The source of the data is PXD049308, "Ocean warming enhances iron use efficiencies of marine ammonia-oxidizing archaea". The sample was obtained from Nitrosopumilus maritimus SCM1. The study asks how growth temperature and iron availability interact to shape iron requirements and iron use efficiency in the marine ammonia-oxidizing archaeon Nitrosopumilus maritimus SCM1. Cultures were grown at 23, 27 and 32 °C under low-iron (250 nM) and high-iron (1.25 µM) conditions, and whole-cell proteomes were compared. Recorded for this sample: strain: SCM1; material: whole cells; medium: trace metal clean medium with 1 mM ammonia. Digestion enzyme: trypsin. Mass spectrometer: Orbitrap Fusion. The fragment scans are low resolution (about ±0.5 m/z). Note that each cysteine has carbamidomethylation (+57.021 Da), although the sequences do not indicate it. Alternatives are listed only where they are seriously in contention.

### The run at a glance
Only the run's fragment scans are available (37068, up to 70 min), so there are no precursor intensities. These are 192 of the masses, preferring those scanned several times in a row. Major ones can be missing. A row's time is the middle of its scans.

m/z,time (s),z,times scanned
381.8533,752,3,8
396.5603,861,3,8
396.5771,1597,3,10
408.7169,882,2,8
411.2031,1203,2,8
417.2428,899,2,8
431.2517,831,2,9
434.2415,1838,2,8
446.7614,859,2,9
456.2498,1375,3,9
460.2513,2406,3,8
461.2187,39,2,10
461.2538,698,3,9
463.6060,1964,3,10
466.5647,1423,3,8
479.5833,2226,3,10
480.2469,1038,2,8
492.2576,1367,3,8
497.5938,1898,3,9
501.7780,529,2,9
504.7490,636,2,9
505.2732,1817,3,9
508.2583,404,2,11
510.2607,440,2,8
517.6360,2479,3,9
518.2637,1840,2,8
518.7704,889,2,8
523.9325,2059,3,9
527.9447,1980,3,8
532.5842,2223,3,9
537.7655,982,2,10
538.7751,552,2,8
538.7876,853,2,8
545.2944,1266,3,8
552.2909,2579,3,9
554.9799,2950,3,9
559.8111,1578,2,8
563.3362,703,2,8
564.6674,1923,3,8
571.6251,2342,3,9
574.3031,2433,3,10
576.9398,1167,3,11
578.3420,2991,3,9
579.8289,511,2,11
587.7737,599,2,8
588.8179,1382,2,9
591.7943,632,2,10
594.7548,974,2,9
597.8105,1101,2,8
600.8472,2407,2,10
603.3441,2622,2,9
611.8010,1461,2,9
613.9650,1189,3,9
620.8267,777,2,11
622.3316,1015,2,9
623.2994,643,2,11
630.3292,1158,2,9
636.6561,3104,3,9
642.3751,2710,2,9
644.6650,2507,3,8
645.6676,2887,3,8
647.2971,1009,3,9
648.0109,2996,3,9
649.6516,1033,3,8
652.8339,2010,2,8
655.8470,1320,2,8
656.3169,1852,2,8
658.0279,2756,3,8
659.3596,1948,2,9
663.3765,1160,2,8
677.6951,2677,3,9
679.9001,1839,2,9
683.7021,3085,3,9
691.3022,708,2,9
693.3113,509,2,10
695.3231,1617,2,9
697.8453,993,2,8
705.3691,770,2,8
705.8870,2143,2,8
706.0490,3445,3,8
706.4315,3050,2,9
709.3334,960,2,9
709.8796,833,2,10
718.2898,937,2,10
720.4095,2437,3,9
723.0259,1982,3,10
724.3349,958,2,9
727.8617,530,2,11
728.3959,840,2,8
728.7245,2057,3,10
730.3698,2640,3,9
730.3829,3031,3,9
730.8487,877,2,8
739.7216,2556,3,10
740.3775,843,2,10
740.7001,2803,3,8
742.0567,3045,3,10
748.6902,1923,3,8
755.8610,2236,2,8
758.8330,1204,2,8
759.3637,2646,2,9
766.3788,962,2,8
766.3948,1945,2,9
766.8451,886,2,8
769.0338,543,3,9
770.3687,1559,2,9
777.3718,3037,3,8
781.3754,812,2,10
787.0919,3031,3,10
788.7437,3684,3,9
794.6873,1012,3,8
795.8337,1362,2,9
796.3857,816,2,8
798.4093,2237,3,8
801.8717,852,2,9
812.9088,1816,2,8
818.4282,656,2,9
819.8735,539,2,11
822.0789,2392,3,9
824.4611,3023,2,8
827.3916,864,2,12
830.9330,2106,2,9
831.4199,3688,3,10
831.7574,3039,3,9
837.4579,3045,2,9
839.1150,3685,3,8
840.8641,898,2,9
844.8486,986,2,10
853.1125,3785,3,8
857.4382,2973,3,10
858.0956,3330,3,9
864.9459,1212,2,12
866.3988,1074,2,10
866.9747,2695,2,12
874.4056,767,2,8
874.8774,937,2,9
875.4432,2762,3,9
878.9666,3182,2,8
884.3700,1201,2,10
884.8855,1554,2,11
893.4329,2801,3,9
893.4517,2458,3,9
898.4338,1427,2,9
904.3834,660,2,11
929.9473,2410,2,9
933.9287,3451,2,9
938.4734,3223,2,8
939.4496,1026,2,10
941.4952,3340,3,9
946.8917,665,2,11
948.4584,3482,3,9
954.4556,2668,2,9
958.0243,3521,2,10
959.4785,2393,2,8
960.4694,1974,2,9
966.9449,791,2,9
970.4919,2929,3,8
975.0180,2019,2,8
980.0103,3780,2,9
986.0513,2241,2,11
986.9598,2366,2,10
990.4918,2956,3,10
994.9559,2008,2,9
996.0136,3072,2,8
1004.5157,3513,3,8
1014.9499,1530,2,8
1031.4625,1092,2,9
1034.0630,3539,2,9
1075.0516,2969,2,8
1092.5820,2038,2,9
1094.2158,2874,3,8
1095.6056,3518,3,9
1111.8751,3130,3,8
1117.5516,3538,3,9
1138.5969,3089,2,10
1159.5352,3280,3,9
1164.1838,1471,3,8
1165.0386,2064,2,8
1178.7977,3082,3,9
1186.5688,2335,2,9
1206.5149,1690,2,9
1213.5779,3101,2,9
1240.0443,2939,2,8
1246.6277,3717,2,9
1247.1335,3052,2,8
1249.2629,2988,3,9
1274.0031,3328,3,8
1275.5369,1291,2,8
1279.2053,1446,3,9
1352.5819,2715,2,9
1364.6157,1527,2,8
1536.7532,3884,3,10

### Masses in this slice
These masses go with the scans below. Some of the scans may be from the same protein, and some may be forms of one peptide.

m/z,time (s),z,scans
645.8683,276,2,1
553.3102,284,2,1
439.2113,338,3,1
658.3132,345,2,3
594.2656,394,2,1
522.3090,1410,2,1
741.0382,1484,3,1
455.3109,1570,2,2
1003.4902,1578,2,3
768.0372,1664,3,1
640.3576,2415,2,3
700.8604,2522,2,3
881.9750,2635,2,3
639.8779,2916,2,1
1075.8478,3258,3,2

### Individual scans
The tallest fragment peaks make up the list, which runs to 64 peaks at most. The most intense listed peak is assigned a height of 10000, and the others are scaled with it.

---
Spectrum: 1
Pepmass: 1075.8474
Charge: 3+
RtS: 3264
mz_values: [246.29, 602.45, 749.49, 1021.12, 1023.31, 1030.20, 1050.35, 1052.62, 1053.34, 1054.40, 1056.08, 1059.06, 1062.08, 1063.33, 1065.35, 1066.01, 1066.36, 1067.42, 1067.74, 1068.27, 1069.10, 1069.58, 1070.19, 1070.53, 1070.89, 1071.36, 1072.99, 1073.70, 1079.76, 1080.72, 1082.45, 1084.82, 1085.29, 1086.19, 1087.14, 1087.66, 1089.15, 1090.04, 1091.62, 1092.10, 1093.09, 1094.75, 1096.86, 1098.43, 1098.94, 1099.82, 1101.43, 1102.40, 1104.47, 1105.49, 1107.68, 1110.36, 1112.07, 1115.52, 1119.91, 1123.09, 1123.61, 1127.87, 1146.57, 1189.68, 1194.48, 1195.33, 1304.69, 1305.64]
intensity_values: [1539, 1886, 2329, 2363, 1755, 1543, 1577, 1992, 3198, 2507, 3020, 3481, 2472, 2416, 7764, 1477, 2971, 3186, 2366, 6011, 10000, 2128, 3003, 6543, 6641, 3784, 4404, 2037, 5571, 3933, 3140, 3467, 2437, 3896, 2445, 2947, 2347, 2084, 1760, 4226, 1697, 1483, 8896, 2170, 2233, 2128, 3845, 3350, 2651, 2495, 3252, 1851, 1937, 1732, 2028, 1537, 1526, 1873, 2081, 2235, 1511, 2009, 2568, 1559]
Shortlist:
1) TNYENSDADALLLLCEVDNPTQFGIADVK (confidence 0.90)
From: Glucose-1-phosphate thymidyltransferase (Nmar_0124, A9A1Q3)
Labelled peaks: 246.29 [y2]; 602.45 [y6]; 749.49 [y7]; 1072.99 [y19²⁺]; 1115.52 [b20-H2O²⁺]; 1189.68 [y11]; 1194.48 [b11]; 1304.69 [y12]; 1305.64 [y12 isotope]

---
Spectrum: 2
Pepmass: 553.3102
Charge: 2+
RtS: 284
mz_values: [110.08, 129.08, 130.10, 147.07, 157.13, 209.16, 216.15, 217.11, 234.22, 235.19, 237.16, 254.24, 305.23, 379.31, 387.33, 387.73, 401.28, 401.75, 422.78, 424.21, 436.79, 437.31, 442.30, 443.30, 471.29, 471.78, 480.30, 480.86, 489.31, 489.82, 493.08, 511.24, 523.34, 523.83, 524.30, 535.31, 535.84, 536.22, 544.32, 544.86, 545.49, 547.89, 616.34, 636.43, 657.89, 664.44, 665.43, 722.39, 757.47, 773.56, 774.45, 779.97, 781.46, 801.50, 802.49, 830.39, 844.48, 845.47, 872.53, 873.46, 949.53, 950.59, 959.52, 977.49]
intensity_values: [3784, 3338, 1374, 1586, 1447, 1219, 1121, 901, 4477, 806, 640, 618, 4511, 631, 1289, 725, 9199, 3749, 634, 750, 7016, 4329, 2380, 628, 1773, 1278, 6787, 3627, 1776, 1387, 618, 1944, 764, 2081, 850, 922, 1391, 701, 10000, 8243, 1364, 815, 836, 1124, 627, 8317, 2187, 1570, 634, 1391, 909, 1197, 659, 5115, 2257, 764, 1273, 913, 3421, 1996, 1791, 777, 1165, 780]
Shortlist:
1) RPAPEIHASK (confidence 0.99)
From: Nitrogen regulatory protein P-II (Nmar_0587, A9A354)
Labelled peaks: 110.08 [H immonium]; 129.08 [a1 or y1-H2O]; 147.07 [y1]; 216.15 [y2-H2O]; 234.22 [y2]; 237.16 [b2-NH3]; 254.24 [b2]; 305.23 [y3]; 401.28 [b7²⁺]; 424.21 [y4-H2O]; 436.79 [b8²⁺]; 442.30 [y4]; 443.30 [y4 isotope]; 480.30 [b9²⁺]; 523.34 [a5]; 544.32 [parent-H2O²⁺]; 636.43 [a6]; 664.44 [b6]; 665.43 [b6 isotope]; 781.46 [y7]; 801.50 [b7]; 802.49 [b7 isotope]; 844.48 [a8]; 872.53 [b8]; 873.46 [b8 isotope]; 949.53 [y9]; 950.59 [y9 isotope]; 959.52 [b9]

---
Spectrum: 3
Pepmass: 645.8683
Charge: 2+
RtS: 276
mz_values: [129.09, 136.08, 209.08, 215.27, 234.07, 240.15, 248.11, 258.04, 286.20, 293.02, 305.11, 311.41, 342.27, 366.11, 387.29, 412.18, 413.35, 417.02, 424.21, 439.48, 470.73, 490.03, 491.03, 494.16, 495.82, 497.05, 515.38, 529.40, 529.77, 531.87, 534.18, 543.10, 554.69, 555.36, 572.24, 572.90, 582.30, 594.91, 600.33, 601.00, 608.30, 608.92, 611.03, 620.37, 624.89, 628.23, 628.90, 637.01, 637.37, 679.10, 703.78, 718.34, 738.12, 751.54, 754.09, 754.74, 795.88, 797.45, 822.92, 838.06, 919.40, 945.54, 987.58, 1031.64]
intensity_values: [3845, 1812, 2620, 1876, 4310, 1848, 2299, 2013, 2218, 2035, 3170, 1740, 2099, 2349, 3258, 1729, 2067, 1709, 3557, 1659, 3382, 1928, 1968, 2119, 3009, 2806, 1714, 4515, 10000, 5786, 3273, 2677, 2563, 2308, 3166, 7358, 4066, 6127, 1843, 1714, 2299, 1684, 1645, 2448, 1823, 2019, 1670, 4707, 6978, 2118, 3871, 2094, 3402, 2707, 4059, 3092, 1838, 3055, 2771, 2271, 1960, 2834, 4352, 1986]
Against scan 2, the neutral mass is about 185.12 Da heavier. The peaks in common include that scan's y2 and y3. Moved by the same mass, divided by the ion's charge: that scan's b2 to 439.48 (b4 here), b8²⁺ to 529.40 (b10²⁺ here), b9²⁺ to 572.90 (b11²⁺ here).
Shortlist:
1) GKRPAPEIHASK (confidence 0.95)
From: Nitrogen regulatory protein P-II (Nmar_0587, A9A354)
Labelled peaks: 129.09 [y1-H2O]; 234.07 [y2]; 305.11 [y3]; 342.27 [b3]; 439.48 [b4]; 529.40 [b10²⁺]; 555.36 [y5]; 572.90 [b11²⁺]; 637.01 [parent-H2O²⁺]; 718.34 [b7-H2O]

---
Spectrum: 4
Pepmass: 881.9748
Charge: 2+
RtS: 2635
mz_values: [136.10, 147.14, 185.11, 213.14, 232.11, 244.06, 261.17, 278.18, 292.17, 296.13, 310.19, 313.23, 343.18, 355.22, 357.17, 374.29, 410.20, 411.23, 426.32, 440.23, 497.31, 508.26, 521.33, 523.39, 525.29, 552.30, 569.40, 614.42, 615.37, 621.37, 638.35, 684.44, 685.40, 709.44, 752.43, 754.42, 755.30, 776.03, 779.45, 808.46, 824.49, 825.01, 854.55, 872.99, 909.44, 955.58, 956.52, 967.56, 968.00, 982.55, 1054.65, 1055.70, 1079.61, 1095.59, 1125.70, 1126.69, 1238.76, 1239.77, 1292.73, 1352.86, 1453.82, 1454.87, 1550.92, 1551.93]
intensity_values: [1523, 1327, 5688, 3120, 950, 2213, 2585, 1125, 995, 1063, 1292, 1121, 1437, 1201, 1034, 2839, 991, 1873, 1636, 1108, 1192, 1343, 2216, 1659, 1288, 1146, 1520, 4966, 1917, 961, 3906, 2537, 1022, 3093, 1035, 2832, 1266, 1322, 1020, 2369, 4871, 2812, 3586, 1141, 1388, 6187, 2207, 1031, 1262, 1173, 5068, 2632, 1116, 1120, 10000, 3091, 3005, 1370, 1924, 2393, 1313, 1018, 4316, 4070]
Shortlist:
1) DPPTNLAVTGIYFLNK (confidence 0.99)
From: Glucose-1-phosphate thymidyltransferase (Nmar_0124, A9A1Q3)
Labelled peaks: 136.10 [Y immonium]; 147.14 [y1]; 185.11 [a2]; 213.14 [b2]; 261.17 [y2]; 292.17 [b3-H2O]; 310.19 [b3]; 357.17 [y3-NH3]; 374.29 [y3]; 411.23 [b4]; 497.31 [a5]; 508.26 [b5-NH3]; 521.33 [y4]; 525.29 [b5]; 621.37 [b6-NH3]; 638.35 [b6]; 684.44 [y5]; 685.40 [y5 isotope]; 709.44 [b7]; 776.03 [y14²⁺]; 779.45 [y6-H2O]; 808.46 [b8]; 824.49 [y15²⁺]; 854.55 [y7]; 872.99 [parent-H2O²⁺]; 909.44 [b9]; 955.58 [y8]; 956.52 [y8 isotope]; 1054.65 [y9]; 1055.70 [y9 isotope]; 1079.61 [b11]; 1125.70 [y10]; 1126.69 [y10 isotope]; 1238.76 [y11]; 1239.77 [y11 isotope]; 1352.86 [y12]; 1453.82 [y13]; 1454.87 [y13 isotope]; 1550.92 [y14]; 1551.93 [y14 isotope]

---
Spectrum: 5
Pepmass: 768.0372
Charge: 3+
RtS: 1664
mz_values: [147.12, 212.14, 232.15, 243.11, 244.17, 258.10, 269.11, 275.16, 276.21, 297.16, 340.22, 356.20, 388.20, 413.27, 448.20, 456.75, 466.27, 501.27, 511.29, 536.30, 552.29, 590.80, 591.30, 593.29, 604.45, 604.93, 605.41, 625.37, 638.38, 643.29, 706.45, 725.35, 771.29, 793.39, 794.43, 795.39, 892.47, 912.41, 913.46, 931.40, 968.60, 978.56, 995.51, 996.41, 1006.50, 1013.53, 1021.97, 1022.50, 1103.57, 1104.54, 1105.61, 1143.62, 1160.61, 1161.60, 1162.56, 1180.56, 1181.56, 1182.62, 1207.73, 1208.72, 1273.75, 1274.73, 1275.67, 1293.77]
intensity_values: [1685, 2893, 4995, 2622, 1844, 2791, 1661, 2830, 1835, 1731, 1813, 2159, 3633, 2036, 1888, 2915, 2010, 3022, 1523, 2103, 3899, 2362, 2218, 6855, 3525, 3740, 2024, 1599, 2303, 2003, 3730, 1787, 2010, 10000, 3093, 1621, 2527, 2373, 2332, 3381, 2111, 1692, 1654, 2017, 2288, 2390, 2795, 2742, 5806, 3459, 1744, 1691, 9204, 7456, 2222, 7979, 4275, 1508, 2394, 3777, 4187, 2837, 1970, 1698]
Shortlist:
1) NCIINNNSVIGPNVSIGDNCK (confidence 0.99)
From: Glucose-1-phosphate thymidyltransferase (Nmar_0124, A9A1Q3)
Labelled peaks: 147.12 [y1]; 258.10 [b2-NH3]; 275.16 [b2]; 297.16 [y5²⁺]; 388.20 [b3]; 501.27 [b4]; 536.30 [y4]; 552.29 [y10²⁺]; 591.30 [b11-H2O²⁺]; 593.29 [y5]; 706.45 [y6]; 793.39 [y7]; 794.43 [y7 isotope]; 892.47 [y8]; 912.41 [b8-H2O]; 1006.50 [y9]; 1103.57 [y10]; 1104.54 [y10 isotope]; 1160.61 [y11]; 1161.60 [y11 isotope]; 1273.75 [y12]; 1274.73 [y12 isotope]

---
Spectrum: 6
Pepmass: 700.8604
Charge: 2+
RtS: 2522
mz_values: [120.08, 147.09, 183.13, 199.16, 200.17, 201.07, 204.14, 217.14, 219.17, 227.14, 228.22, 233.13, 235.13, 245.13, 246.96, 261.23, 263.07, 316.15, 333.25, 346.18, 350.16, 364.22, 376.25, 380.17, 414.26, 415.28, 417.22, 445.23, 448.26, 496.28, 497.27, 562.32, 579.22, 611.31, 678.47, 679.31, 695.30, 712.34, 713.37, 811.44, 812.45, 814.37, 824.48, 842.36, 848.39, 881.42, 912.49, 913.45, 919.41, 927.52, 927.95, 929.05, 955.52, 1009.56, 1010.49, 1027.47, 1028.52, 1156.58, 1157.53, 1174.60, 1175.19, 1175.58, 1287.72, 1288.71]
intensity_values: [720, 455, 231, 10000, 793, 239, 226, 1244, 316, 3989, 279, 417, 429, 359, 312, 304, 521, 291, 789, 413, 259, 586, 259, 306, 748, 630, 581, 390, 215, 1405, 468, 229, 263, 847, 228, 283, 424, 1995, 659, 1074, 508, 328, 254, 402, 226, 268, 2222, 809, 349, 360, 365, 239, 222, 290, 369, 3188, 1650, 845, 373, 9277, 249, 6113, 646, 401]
Shortlist:
1) IIFDTVTDYWK (confidence 0.99)
From: Glucose-1-phosphate thymidyltransferase (Nmar_0124, A9A1Q3)
Labelled peaks: 120.08 [F immonium]; 147.09 [y1]; 199.16 [a2]; 227.14 [b2]; 316.15 [y2-NH3]; 333.25 [y2]; 346.18 [a3]; 496.28 [y3]; 497.27 [y3 isotope]; 562.32 [a5]; 611.31 [y4]; 695.30 [y5-NH3]; 712.34 [y5]; 713.37 [y5 isotope]; 811.44 [y6]; 812.45 [y6 isotope]; 912.49 [y7]; 913.45 [y7 isotope]; 1009.56 [y8-H2O]; 1010.49 [y8-NH3]; 1027.47 [y8]; 1028.52 [y8 isotope]; 1156.58 [y9-H2O]; 1174.60 [y9]; 1287.72 [y10]; 1288.71 [y10 isotope]

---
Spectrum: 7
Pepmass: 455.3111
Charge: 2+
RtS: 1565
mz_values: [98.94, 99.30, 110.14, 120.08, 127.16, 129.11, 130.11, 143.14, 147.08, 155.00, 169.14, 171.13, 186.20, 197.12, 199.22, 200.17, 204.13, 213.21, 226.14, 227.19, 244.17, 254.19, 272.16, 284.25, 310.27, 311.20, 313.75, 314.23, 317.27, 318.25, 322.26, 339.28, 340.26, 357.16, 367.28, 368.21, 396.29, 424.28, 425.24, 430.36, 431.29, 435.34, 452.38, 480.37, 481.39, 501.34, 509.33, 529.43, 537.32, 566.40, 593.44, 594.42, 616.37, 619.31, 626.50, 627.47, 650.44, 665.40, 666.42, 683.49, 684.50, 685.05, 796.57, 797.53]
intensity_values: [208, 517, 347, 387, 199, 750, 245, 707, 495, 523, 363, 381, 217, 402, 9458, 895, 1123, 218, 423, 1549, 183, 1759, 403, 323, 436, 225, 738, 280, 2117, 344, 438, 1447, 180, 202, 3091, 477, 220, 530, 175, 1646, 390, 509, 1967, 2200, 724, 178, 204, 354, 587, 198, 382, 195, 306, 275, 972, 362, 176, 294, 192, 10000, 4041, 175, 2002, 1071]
Shortlist:
1) IIGPVLIGK (confidence 0.99)
From: Glucose-1-phosphate thymidyltransferase (Nmar_0124, A9A1Q3)
Labelled peaks: 129.11 [y1-H2O]; 147.08 [y1]; 186.20 [y2-H2O]; 199.22 [a2]; 204.13 [y2]; 227.19 [b2]; 284.25 [b3]; 313.75 [y6²⁺]; 317.27 [y3]; 430.36 [y4]; 431.29 [y4 isotope]; 452.38 [a5]; 480.37 [b5]; 481.39 [b5 isotope]; 529.43 [y5]; 593.44 [b6]; 594.42 [b6 isotope]; 626.50 [y6]; 627.47 [y6 isotope]; 683.49 [y7]; 684.50 [y7 isotope]; 796.57 [y8]; 797.53 [y8 isotope]

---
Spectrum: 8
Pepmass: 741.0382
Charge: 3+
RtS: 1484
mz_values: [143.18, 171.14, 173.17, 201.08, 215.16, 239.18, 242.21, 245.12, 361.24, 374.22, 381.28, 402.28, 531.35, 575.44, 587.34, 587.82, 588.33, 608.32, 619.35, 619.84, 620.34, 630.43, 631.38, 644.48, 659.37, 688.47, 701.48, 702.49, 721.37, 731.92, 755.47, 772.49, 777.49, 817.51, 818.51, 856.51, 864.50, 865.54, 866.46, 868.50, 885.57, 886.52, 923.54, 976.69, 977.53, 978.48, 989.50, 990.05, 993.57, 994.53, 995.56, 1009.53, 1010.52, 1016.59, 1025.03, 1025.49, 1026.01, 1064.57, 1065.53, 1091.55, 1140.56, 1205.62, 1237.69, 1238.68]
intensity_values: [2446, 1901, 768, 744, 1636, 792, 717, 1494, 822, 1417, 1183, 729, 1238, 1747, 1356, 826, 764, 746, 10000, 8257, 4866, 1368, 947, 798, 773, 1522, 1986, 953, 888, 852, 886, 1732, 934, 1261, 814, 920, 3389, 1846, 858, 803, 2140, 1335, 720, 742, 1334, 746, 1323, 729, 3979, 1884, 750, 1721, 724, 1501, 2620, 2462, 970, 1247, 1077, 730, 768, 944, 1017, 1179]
Shortlist:
1) SKIENSIIMNNCEINSNIK (confidence 0.90)
From: Glucose-1-phosphate thymidyltransferase (Nmar_0124, A9A1Q3)
Labelled peaks: 242.21 [y2-H2O]; 374.22 [y3]; 575.44 [y5]; 659.37 [b6]; 688.47 [y6]; 755.47 [b7-NH3]; 772.49 [b7]; 817.51 [y7]; 818.51 [y7 isotope]; 868.50 [b8-NH3]; 885.57 [b8]; 886.52 [b8 isotope]; 977.53 [y8]; 978.48 [y8 isotope]; 1016.59 [b9]; 1091.55 [y9]; 1205.62 [y10]

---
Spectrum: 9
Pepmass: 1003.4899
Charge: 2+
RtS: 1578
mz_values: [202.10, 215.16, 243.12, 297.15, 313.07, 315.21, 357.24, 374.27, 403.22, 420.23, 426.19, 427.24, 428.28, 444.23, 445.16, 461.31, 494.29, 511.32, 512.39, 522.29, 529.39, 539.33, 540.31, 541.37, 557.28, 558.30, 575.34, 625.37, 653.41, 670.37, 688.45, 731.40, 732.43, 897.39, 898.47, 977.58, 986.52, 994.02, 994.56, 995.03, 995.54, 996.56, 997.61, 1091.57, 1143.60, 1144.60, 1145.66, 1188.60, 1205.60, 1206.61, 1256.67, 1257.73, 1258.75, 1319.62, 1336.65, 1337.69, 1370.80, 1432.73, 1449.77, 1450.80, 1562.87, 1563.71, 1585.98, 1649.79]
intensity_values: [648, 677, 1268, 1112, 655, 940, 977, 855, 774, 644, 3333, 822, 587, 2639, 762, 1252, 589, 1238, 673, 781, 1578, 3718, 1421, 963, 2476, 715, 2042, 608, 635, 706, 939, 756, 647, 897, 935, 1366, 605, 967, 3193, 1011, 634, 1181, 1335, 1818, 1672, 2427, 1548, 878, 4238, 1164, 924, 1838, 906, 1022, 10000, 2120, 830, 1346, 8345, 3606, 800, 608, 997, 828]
Compared with scan 8, this peptide measures about 215.13 Da lighter. Shared peaks include scan 8's y3, y5, y6, y8, y9 and y10. Shifted by that mass: that scan's b6 to 444.23 (b4 here), b7 to 557.28 (b5 here), b8 to 670.37 (b6 here).
Shortlist:
1) IENSIIMNNCEINSNIK (confidence 0.99)
From: Glucose-1-phosphate thymidyltransferase (Nmar_0124, A9A1Q3)
Labelled peaks: 215.16 [a2]; 243.12 [b2]; 357.24 [b3]; 374.27 [y3]; 426.19 [b4-H2O]; 444.23 [b4]; 445.16 [b4 isotope]; 461.31 [y4]; 529.39 [a5]; 539.33 [b5-H2O]; 557.28 [b5]; 575.34 [y5]; 653.41 [b6-NH3]; 670.37 [b6]; 688.45 [y6]; 897.39 [b8-H2O]; 898.47 [b8-NH3]; 977.58 [y8]; 994.56 [parent-H2O²⁺]; 1091.57 [y9]; 1188.60 [y10-NH3]; 1205.60 [y10]; 1206.61 [y10 isotope]; 1319.62 [y11-NH3]; 1336.65 [y11]; 1337.69 [y11 isotope]; 1432.73 [y12-NH3]; 1449.77 [y12]; 1450.80 [y12 isotope]; 1562.87 [y13]; 1563.71 [y13 isotope]; 1649.79 [y14]

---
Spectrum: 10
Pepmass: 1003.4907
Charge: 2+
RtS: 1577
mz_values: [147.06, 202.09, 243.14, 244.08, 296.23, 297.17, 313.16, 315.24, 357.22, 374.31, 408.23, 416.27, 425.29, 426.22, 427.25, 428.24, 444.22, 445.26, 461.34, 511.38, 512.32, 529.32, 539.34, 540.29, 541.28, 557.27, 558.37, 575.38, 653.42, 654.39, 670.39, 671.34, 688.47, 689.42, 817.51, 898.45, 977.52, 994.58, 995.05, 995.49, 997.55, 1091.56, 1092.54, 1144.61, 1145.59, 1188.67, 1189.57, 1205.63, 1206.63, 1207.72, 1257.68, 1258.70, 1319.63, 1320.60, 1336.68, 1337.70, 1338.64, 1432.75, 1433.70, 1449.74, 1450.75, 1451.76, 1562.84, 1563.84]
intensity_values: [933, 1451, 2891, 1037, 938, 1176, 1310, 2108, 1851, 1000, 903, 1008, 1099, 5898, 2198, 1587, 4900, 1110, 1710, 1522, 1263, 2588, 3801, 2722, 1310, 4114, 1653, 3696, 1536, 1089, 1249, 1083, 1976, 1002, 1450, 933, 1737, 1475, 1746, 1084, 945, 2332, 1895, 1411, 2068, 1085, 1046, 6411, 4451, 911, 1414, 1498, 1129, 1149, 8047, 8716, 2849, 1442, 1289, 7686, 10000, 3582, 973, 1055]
Same precursor as scan 9 and at about the same time. The peaks in common include scan 9's y5, y6, y8, y9, y10, y11, y12 and y13.
Shortlist:
1) IENSIIMNNCEINSNIK (confidence 0.99)
From: Glucose-1-phosphate thymidyltransferase (Nmar_0124, A9A1Q3)
Labelled peaks: 147.06 [y1]; 243.14 [b2]; 357.22 [b3]; 374.31 [y3]; 416.27 [a4]; 426.22 [b4-H2O]; 444.22 [b4]; 445.26 [b4 isotope]; 461.34 [y4]; 529.32 [a5]; 539.34 [b5-H2O]; 557.27 [b5]; 575.38 [y5]; 653.42 [b6-NH3]; 670.39 [b6]; 688.47 [y6]; 689.42 [y6 isotope]; 817.51 [y7]; 898.45 [b8-NH3]; 977.52 [y8]; 994.58 [parent-H2O²⁺]; 1091.56 [y9]; 1092.54 [y9 isotope]; 1205.63 [y10]; 1206.63 [y10 isotope]; 1319.63 [y11-NH3]; 1320.60 [y11-NH3 isotope]; 1336.68 [y11]; 1432.75 [y12-NH3]; 1433.70 [y12-NH3 isotope]; 1449.74 [y12]; 1562.84 [y13]; 1563.84 [y13 isotope]

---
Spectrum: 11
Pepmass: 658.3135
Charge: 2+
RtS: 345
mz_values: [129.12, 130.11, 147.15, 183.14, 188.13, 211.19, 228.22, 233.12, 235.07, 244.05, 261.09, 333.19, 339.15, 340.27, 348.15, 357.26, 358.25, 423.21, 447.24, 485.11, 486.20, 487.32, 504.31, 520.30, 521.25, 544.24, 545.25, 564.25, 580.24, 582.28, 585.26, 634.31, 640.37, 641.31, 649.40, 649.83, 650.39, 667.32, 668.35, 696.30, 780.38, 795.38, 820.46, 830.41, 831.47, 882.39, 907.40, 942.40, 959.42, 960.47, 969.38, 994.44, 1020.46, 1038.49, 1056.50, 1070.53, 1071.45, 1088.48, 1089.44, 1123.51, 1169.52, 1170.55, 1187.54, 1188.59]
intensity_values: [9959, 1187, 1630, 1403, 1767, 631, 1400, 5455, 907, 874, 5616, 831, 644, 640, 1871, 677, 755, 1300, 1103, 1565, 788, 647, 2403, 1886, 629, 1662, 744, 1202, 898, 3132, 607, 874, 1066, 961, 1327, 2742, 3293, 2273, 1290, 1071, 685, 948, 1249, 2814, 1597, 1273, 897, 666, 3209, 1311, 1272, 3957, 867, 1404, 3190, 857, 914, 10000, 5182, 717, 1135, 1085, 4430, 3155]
Shortlist:
1) KVEEYYGNGEK (confidence 0.99)
From: Glucose-1-phosphate thymidyltransferase (Nmar_0124, A9A1Q3)
Labelled peaks: 129.12 [y1-H2O]; 147.15 [y1]; 211.19 [b2-NH3]; 228.22 [b2]; 333.19 [y3]; 339.15 [b3-H2O]; 357.26 [b3]; 447.24 [y4]; 504.31 [y5]; 667.32 [y6]; 668.35 [y6 isotope]; 795.38 [b6-NH3]; 830.41 [y7]; 831.47 [y7 isotope]; 942.40 [y8-NH3]; 959.42 [y8]; 960.47 [y8 isotope]; 1071.45 [y9-NH3]; 1088.48 [y9]; 1089.44 [y9 isotope]; 1169.52 [b10]; 1187.54 [y10]; 1188.59 [y10 isotope]

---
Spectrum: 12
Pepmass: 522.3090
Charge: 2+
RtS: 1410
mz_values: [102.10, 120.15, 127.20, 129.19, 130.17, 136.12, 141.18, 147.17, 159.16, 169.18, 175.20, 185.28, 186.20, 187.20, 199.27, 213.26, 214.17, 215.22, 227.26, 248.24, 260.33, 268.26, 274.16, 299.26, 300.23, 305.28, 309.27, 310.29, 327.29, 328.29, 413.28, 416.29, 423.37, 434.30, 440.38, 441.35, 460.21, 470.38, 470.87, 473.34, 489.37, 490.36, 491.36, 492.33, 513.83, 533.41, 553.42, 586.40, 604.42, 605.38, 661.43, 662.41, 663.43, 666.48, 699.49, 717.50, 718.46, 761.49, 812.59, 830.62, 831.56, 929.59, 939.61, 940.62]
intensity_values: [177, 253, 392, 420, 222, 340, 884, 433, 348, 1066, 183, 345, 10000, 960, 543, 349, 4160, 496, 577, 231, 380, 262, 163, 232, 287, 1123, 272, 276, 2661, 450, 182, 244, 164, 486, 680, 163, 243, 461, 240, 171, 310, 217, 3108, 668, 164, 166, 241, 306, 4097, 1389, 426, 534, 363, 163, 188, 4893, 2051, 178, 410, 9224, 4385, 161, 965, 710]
Shortlist:
1) NVLLLGEGTK (confidence 0.99)
From: Glucose-1-phosphate thymidyltransferase (Nmar_0124, A9A1Q3)
Labelled peaks: 129.19 [y1-H2O]; 147.17 [y1]; 186.20 [a2]; 214.17 [b2]; 248.24 [y2]; 299.26 [a3]; 305.28 [y3]; 309.27 [b3-H2O]; 310.29 [b3-NH3]; 327.29 [b3]; 416.29 [y4-H2O]; 423.37 [b4-NH3]; 434.30 [y4]; 440.38 [b4]; 441.35 [b4 isotope]; 473.34 [y5-H2O]; 491.36 [y5]; 492.33 [y5 isotope]; 553.42 [b5]; 586.40 [y6-H2O]; 604.42 [y6]; 605.38 [y6 isotope]; 699.49 [y7-H2O]; 717.50 [y7]; 718.46 [y7 isotope]; 812.59 [y8-H2O]; 830.62 [y8]; 831.56 [y8 isotope]

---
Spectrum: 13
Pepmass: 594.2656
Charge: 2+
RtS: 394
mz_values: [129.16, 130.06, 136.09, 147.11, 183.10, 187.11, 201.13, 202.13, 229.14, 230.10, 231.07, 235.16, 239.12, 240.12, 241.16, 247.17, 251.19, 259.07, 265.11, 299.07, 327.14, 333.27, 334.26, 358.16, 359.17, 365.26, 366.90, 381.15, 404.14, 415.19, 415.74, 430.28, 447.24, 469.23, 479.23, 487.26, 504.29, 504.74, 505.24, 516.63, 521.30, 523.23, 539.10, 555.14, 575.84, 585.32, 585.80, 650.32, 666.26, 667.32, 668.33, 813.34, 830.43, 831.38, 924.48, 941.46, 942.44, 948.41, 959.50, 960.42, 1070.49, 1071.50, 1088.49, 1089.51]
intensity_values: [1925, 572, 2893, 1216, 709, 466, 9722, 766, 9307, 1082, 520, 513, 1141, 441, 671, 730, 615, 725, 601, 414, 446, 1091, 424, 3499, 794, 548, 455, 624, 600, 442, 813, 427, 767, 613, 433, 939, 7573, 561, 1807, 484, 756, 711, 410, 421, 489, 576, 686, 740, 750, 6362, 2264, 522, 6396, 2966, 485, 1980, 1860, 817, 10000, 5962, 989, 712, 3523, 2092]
Against scan 11, this peptide measures about 128.10 Da lighter. The peaks in common include that scan's y1, y3, y4, y5, y6, y7, y8 and y9. Shifted by that mass: that scan's b3 to 229.14 (b2 here).
Shortlist:
1) VEEYYGNGEK (confidence 0.99)
From: Glucose-1-phosphate thymidyltransferase (Nmar_0124, A9A1Q3)
Labelled peaks: 129.16 [y1-H2O]; 136.09 [Y immonium]; 147.11 [y1]; 201.13 [a2]; 229.14 [b2]; 259.07 [y2-NH3]; 333.27 [y3]; 358.16 [b3]; 359.17 [b3 isotope]; 415.74 [y7²⁺]; 430.28 [y4-NH3]; 447.24 [y4]; 487.26 [y5-NH3]; 504.29 [y5]; 521.30 [b4]; 585.32 [parent-H2O²⁺]; 650.32 [y6-NH3]; 666.26 [b5-H2O]; 667.32 [y6]; 668.33 [y6 isotope]; 813.34 [y7-NH3]; 830.43 [y7]; 831.38 [y7 isotope]; 941.46 [y8-H2O]; 959.50 [y8]; 960.42 [y8 isotope]; 1070.49 [y9-H2O]; 1088.49 [y9]; 1089.51 [y9 isotope]

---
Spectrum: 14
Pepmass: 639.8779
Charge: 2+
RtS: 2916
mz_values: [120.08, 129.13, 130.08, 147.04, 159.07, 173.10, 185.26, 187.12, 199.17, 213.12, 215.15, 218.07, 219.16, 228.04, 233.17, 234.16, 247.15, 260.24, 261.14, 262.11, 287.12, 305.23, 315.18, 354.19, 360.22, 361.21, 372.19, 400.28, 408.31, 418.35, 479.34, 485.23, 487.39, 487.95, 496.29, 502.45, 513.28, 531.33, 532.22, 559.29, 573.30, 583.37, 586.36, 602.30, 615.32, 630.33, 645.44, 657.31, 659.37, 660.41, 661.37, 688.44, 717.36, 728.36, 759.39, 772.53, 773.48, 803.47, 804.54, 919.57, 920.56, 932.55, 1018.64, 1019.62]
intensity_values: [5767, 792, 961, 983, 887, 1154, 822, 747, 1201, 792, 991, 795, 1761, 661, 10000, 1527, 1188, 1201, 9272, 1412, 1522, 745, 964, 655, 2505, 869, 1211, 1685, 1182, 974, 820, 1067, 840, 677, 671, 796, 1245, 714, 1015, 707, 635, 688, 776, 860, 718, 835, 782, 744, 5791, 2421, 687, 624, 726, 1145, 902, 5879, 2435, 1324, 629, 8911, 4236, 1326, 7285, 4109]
Shortlist:
1) FLVFLGDNILK (confidence 0.99)
From: Glucose-1-phosphate thymidyltransferase (Nmar_0124, A9A1Q3)
Labelled peaks: 129.13 [y1-H2O]; 130.08 [y1-NH3]; 147.04 [y1]; 233.17 [a2]; 260.24 [y2]; 261.14 [b2]; 360.22 [b3]; 361.21 [b3 isotope]; 479.34 [a4]; 487.39 [y4]; 602.30 [y5]; 659.37 [y6]; 660.41 [y6 isotope]; 772.53 [y7]; 773.48 [y7 isotope]; 919.57 [y8]; 920.56 [y8 isotope]; 1018.64 [y9]

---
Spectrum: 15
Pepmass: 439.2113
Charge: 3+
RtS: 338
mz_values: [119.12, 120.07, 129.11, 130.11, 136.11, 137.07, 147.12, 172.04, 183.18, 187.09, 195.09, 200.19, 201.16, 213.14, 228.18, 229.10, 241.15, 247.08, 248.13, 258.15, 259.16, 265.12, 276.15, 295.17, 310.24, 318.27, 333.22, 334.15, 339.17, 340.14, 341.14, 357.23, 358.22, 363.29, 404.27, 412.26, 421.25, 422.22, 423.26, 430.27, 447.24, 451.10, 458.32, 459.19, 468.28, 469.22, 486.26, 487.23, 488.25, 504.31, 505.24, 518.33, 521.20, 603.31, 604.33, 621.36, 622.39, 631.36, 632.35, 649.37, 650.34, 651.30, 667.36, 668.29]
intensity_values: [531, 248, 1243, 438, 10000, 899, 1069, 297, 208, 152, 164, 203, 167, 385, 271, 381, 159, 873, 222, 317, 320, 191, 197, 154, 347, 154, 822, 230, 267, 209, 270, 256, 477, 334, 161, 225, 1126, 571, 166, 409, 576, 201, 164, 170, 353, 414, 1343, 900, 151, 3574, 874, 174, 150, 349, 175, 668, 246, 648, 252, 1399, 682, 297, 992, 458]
Same neutral mass as scan 11, in a different charge state and at about the same time. Recurring here: that scan's b2, b3, y1, y3, y4, y5 and y6.
Shortlist:
1) KVEEYYGNGEK (confidence 0.99)
From: Glucose-1-phosphate thymidyltransferase (Nmar_0124, A9A1Q3)
Labelled peaks: 129.11 [y1-H2O]; 136.11 [Y immonium]; 147.12 [y1]; 200.19 [a2]; 228.18 [b2]; 258.15 [y2-H2O]; 259.16 [y2-NH3]; 333.22 [y3]; 357.23 [b3]; 430.27 [y4-NH3]; 447.24 [y4]; 468.28 [b4-H2O]; 486.26 [b4]; 504.31 [y5]; 505.24 [y5 isotope]; 631.36 [b5-H2O]; 649.37 [b5]; 667.36 [y6]; 668.29 [y6 isotope]

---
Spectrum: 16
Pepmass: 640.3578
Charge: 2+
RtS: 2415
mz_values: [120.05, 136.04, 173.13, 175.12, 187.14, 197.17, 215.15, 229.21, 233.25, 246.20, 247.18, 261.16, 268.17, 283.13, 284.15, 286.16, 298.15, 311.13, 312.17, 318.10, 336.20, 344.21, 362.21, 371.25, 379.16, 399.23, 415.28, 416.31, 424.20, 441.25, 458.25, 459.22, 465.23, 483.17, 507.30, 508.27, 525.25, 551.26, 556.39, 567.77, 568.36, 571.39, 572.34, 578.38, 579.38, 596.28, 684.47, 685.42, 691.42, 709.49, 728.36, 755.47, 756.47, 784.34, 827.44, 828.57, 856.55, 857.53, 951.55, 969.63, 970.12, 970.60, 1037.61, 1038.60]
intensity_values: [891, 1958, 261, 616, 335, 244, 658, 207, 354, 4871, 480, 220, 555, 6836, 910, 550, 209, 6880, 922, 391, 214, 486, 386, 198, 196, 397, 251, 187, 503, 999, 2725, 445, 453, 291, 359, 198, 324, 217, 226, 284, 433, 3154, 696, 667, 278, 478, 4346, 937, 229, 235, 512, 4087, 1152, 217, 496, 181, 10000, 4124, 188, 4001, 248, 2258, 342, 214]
Shortlist:
1) YFITAIIPDAR (confidence 0.99)
From: Nitrogen regulatory protein P-II (Nmar_0587, A9A354)
Labelled peaks: 120.05 [F immonium]; 175.12 [y1]; 229.21 [y2-NH3]; 246.20 [y2]; 283.13 [a2]; 286.16 [y5²⁺]; 311.13 [b2]; 344.21 [y3-NH3]; 424.20 [b3]; 441.25 [y4-NH3]; 458.25 [y4]; 459.22 [y4 isotope]; 507.30 [b4-H2O]; 525.25 [b4]; 568.36 [a5]; 571.39 [y5]; 572.34 [y5 isotope]; 578.38 [b5-H2O]; 579.38 [b5-H2O isotope]; 596.28 [b5]; 684.47 [y6]; 685.42 [y6 isotope]; 691.42 [b6-H2O]; 709.49 [b6]; 755.47 [y7]; 756.47 [y7 isotope]; 856.55 [y8]; 857.53 [y8 isotope]; 951.55 [y9-H2O]; 969.63 [y9]

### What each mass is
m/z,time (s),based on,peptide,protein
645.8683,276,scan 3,GKRPAPEIHASK,Nitrogen regulatory protein P-II (A9A354)
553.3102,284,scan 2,RPAPEIHASK,Nitrogen regulatory protein P-II (A9A354)
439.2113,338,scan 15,KVEEYYGNGEK,Glucose-1-phosphate thymidyltransferase (A9A1Q3)
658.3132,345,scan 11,KVEEYYGNGEK,Glucose-1-phosphate thymidyltransferase (A9A1Q3)
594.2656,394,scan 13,VEEYYGNGEK,Glucose-1-phosphate thymidyltransferase (A9A1Q3)
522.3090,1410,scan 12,NVLLLGEGTK,Glucose-1-phosphate thymidyltransferase (A9A1Q3)
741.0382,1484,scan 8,SKIENSIIMNNCEINSNIK,Glucose-1-phosphate thymidyltransferase (A9A1Q3)
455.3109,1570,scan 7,IIGPVLIGK,Glucose-1-phosphate thymidyltransferase (A9A1Q3)
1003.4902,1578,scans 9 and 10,IENSIIMNNCEINSNIK,Glucose-1-phosphate thymidyltransferase (A9A1Q3)
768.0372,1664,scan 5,NCIINNNSVIGPNVSIGDNCK,Glucose-1-phosphate thymidyltransferase (A9A1Q3)
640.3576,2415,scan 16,YFITAIIPDAR,Nitrogen regulatory protein P-II (A9A354)
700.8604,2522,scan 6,IIFDTVTDYWK,Glucose-1-phosphate thymidyltransferase (A9A1Q3)
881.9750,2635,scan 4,DPPTNLAVTGIYFLNK,Glucose-1-phosphate thymidyltransferase (A9A1Q3)
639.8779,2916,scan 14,FLVFLGDNILK,Glucose-1-phosphate thymidyltransferase (A9A1Q3)
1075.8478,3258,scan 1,TNYENSDADALLLLCEVDNPTQFGIADVK,Glucose-1-phosphate thymidyltransferase (A9A1Q3)

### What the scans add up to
- Scans 1, 4, 5, 6, 7, 8, 9, 10, 11, 12, 13, 14 and 15: 11 peptides of Glucose-1-phosphate thymidyltransferase (Nmar_0124, A9A1Q3). These scans cover residues 60-70, 102-112, 120-148, 161-176, 209-219, 268-297, 301-319 and 339-348 of its 351 residues.
- Scans 2, 3 and 16: 3 peptides of Nitrogen regulatory protein P-II (Nmar_0587, A9A354). These scans cover residues 37-48 and 61-71 of its 110 residues.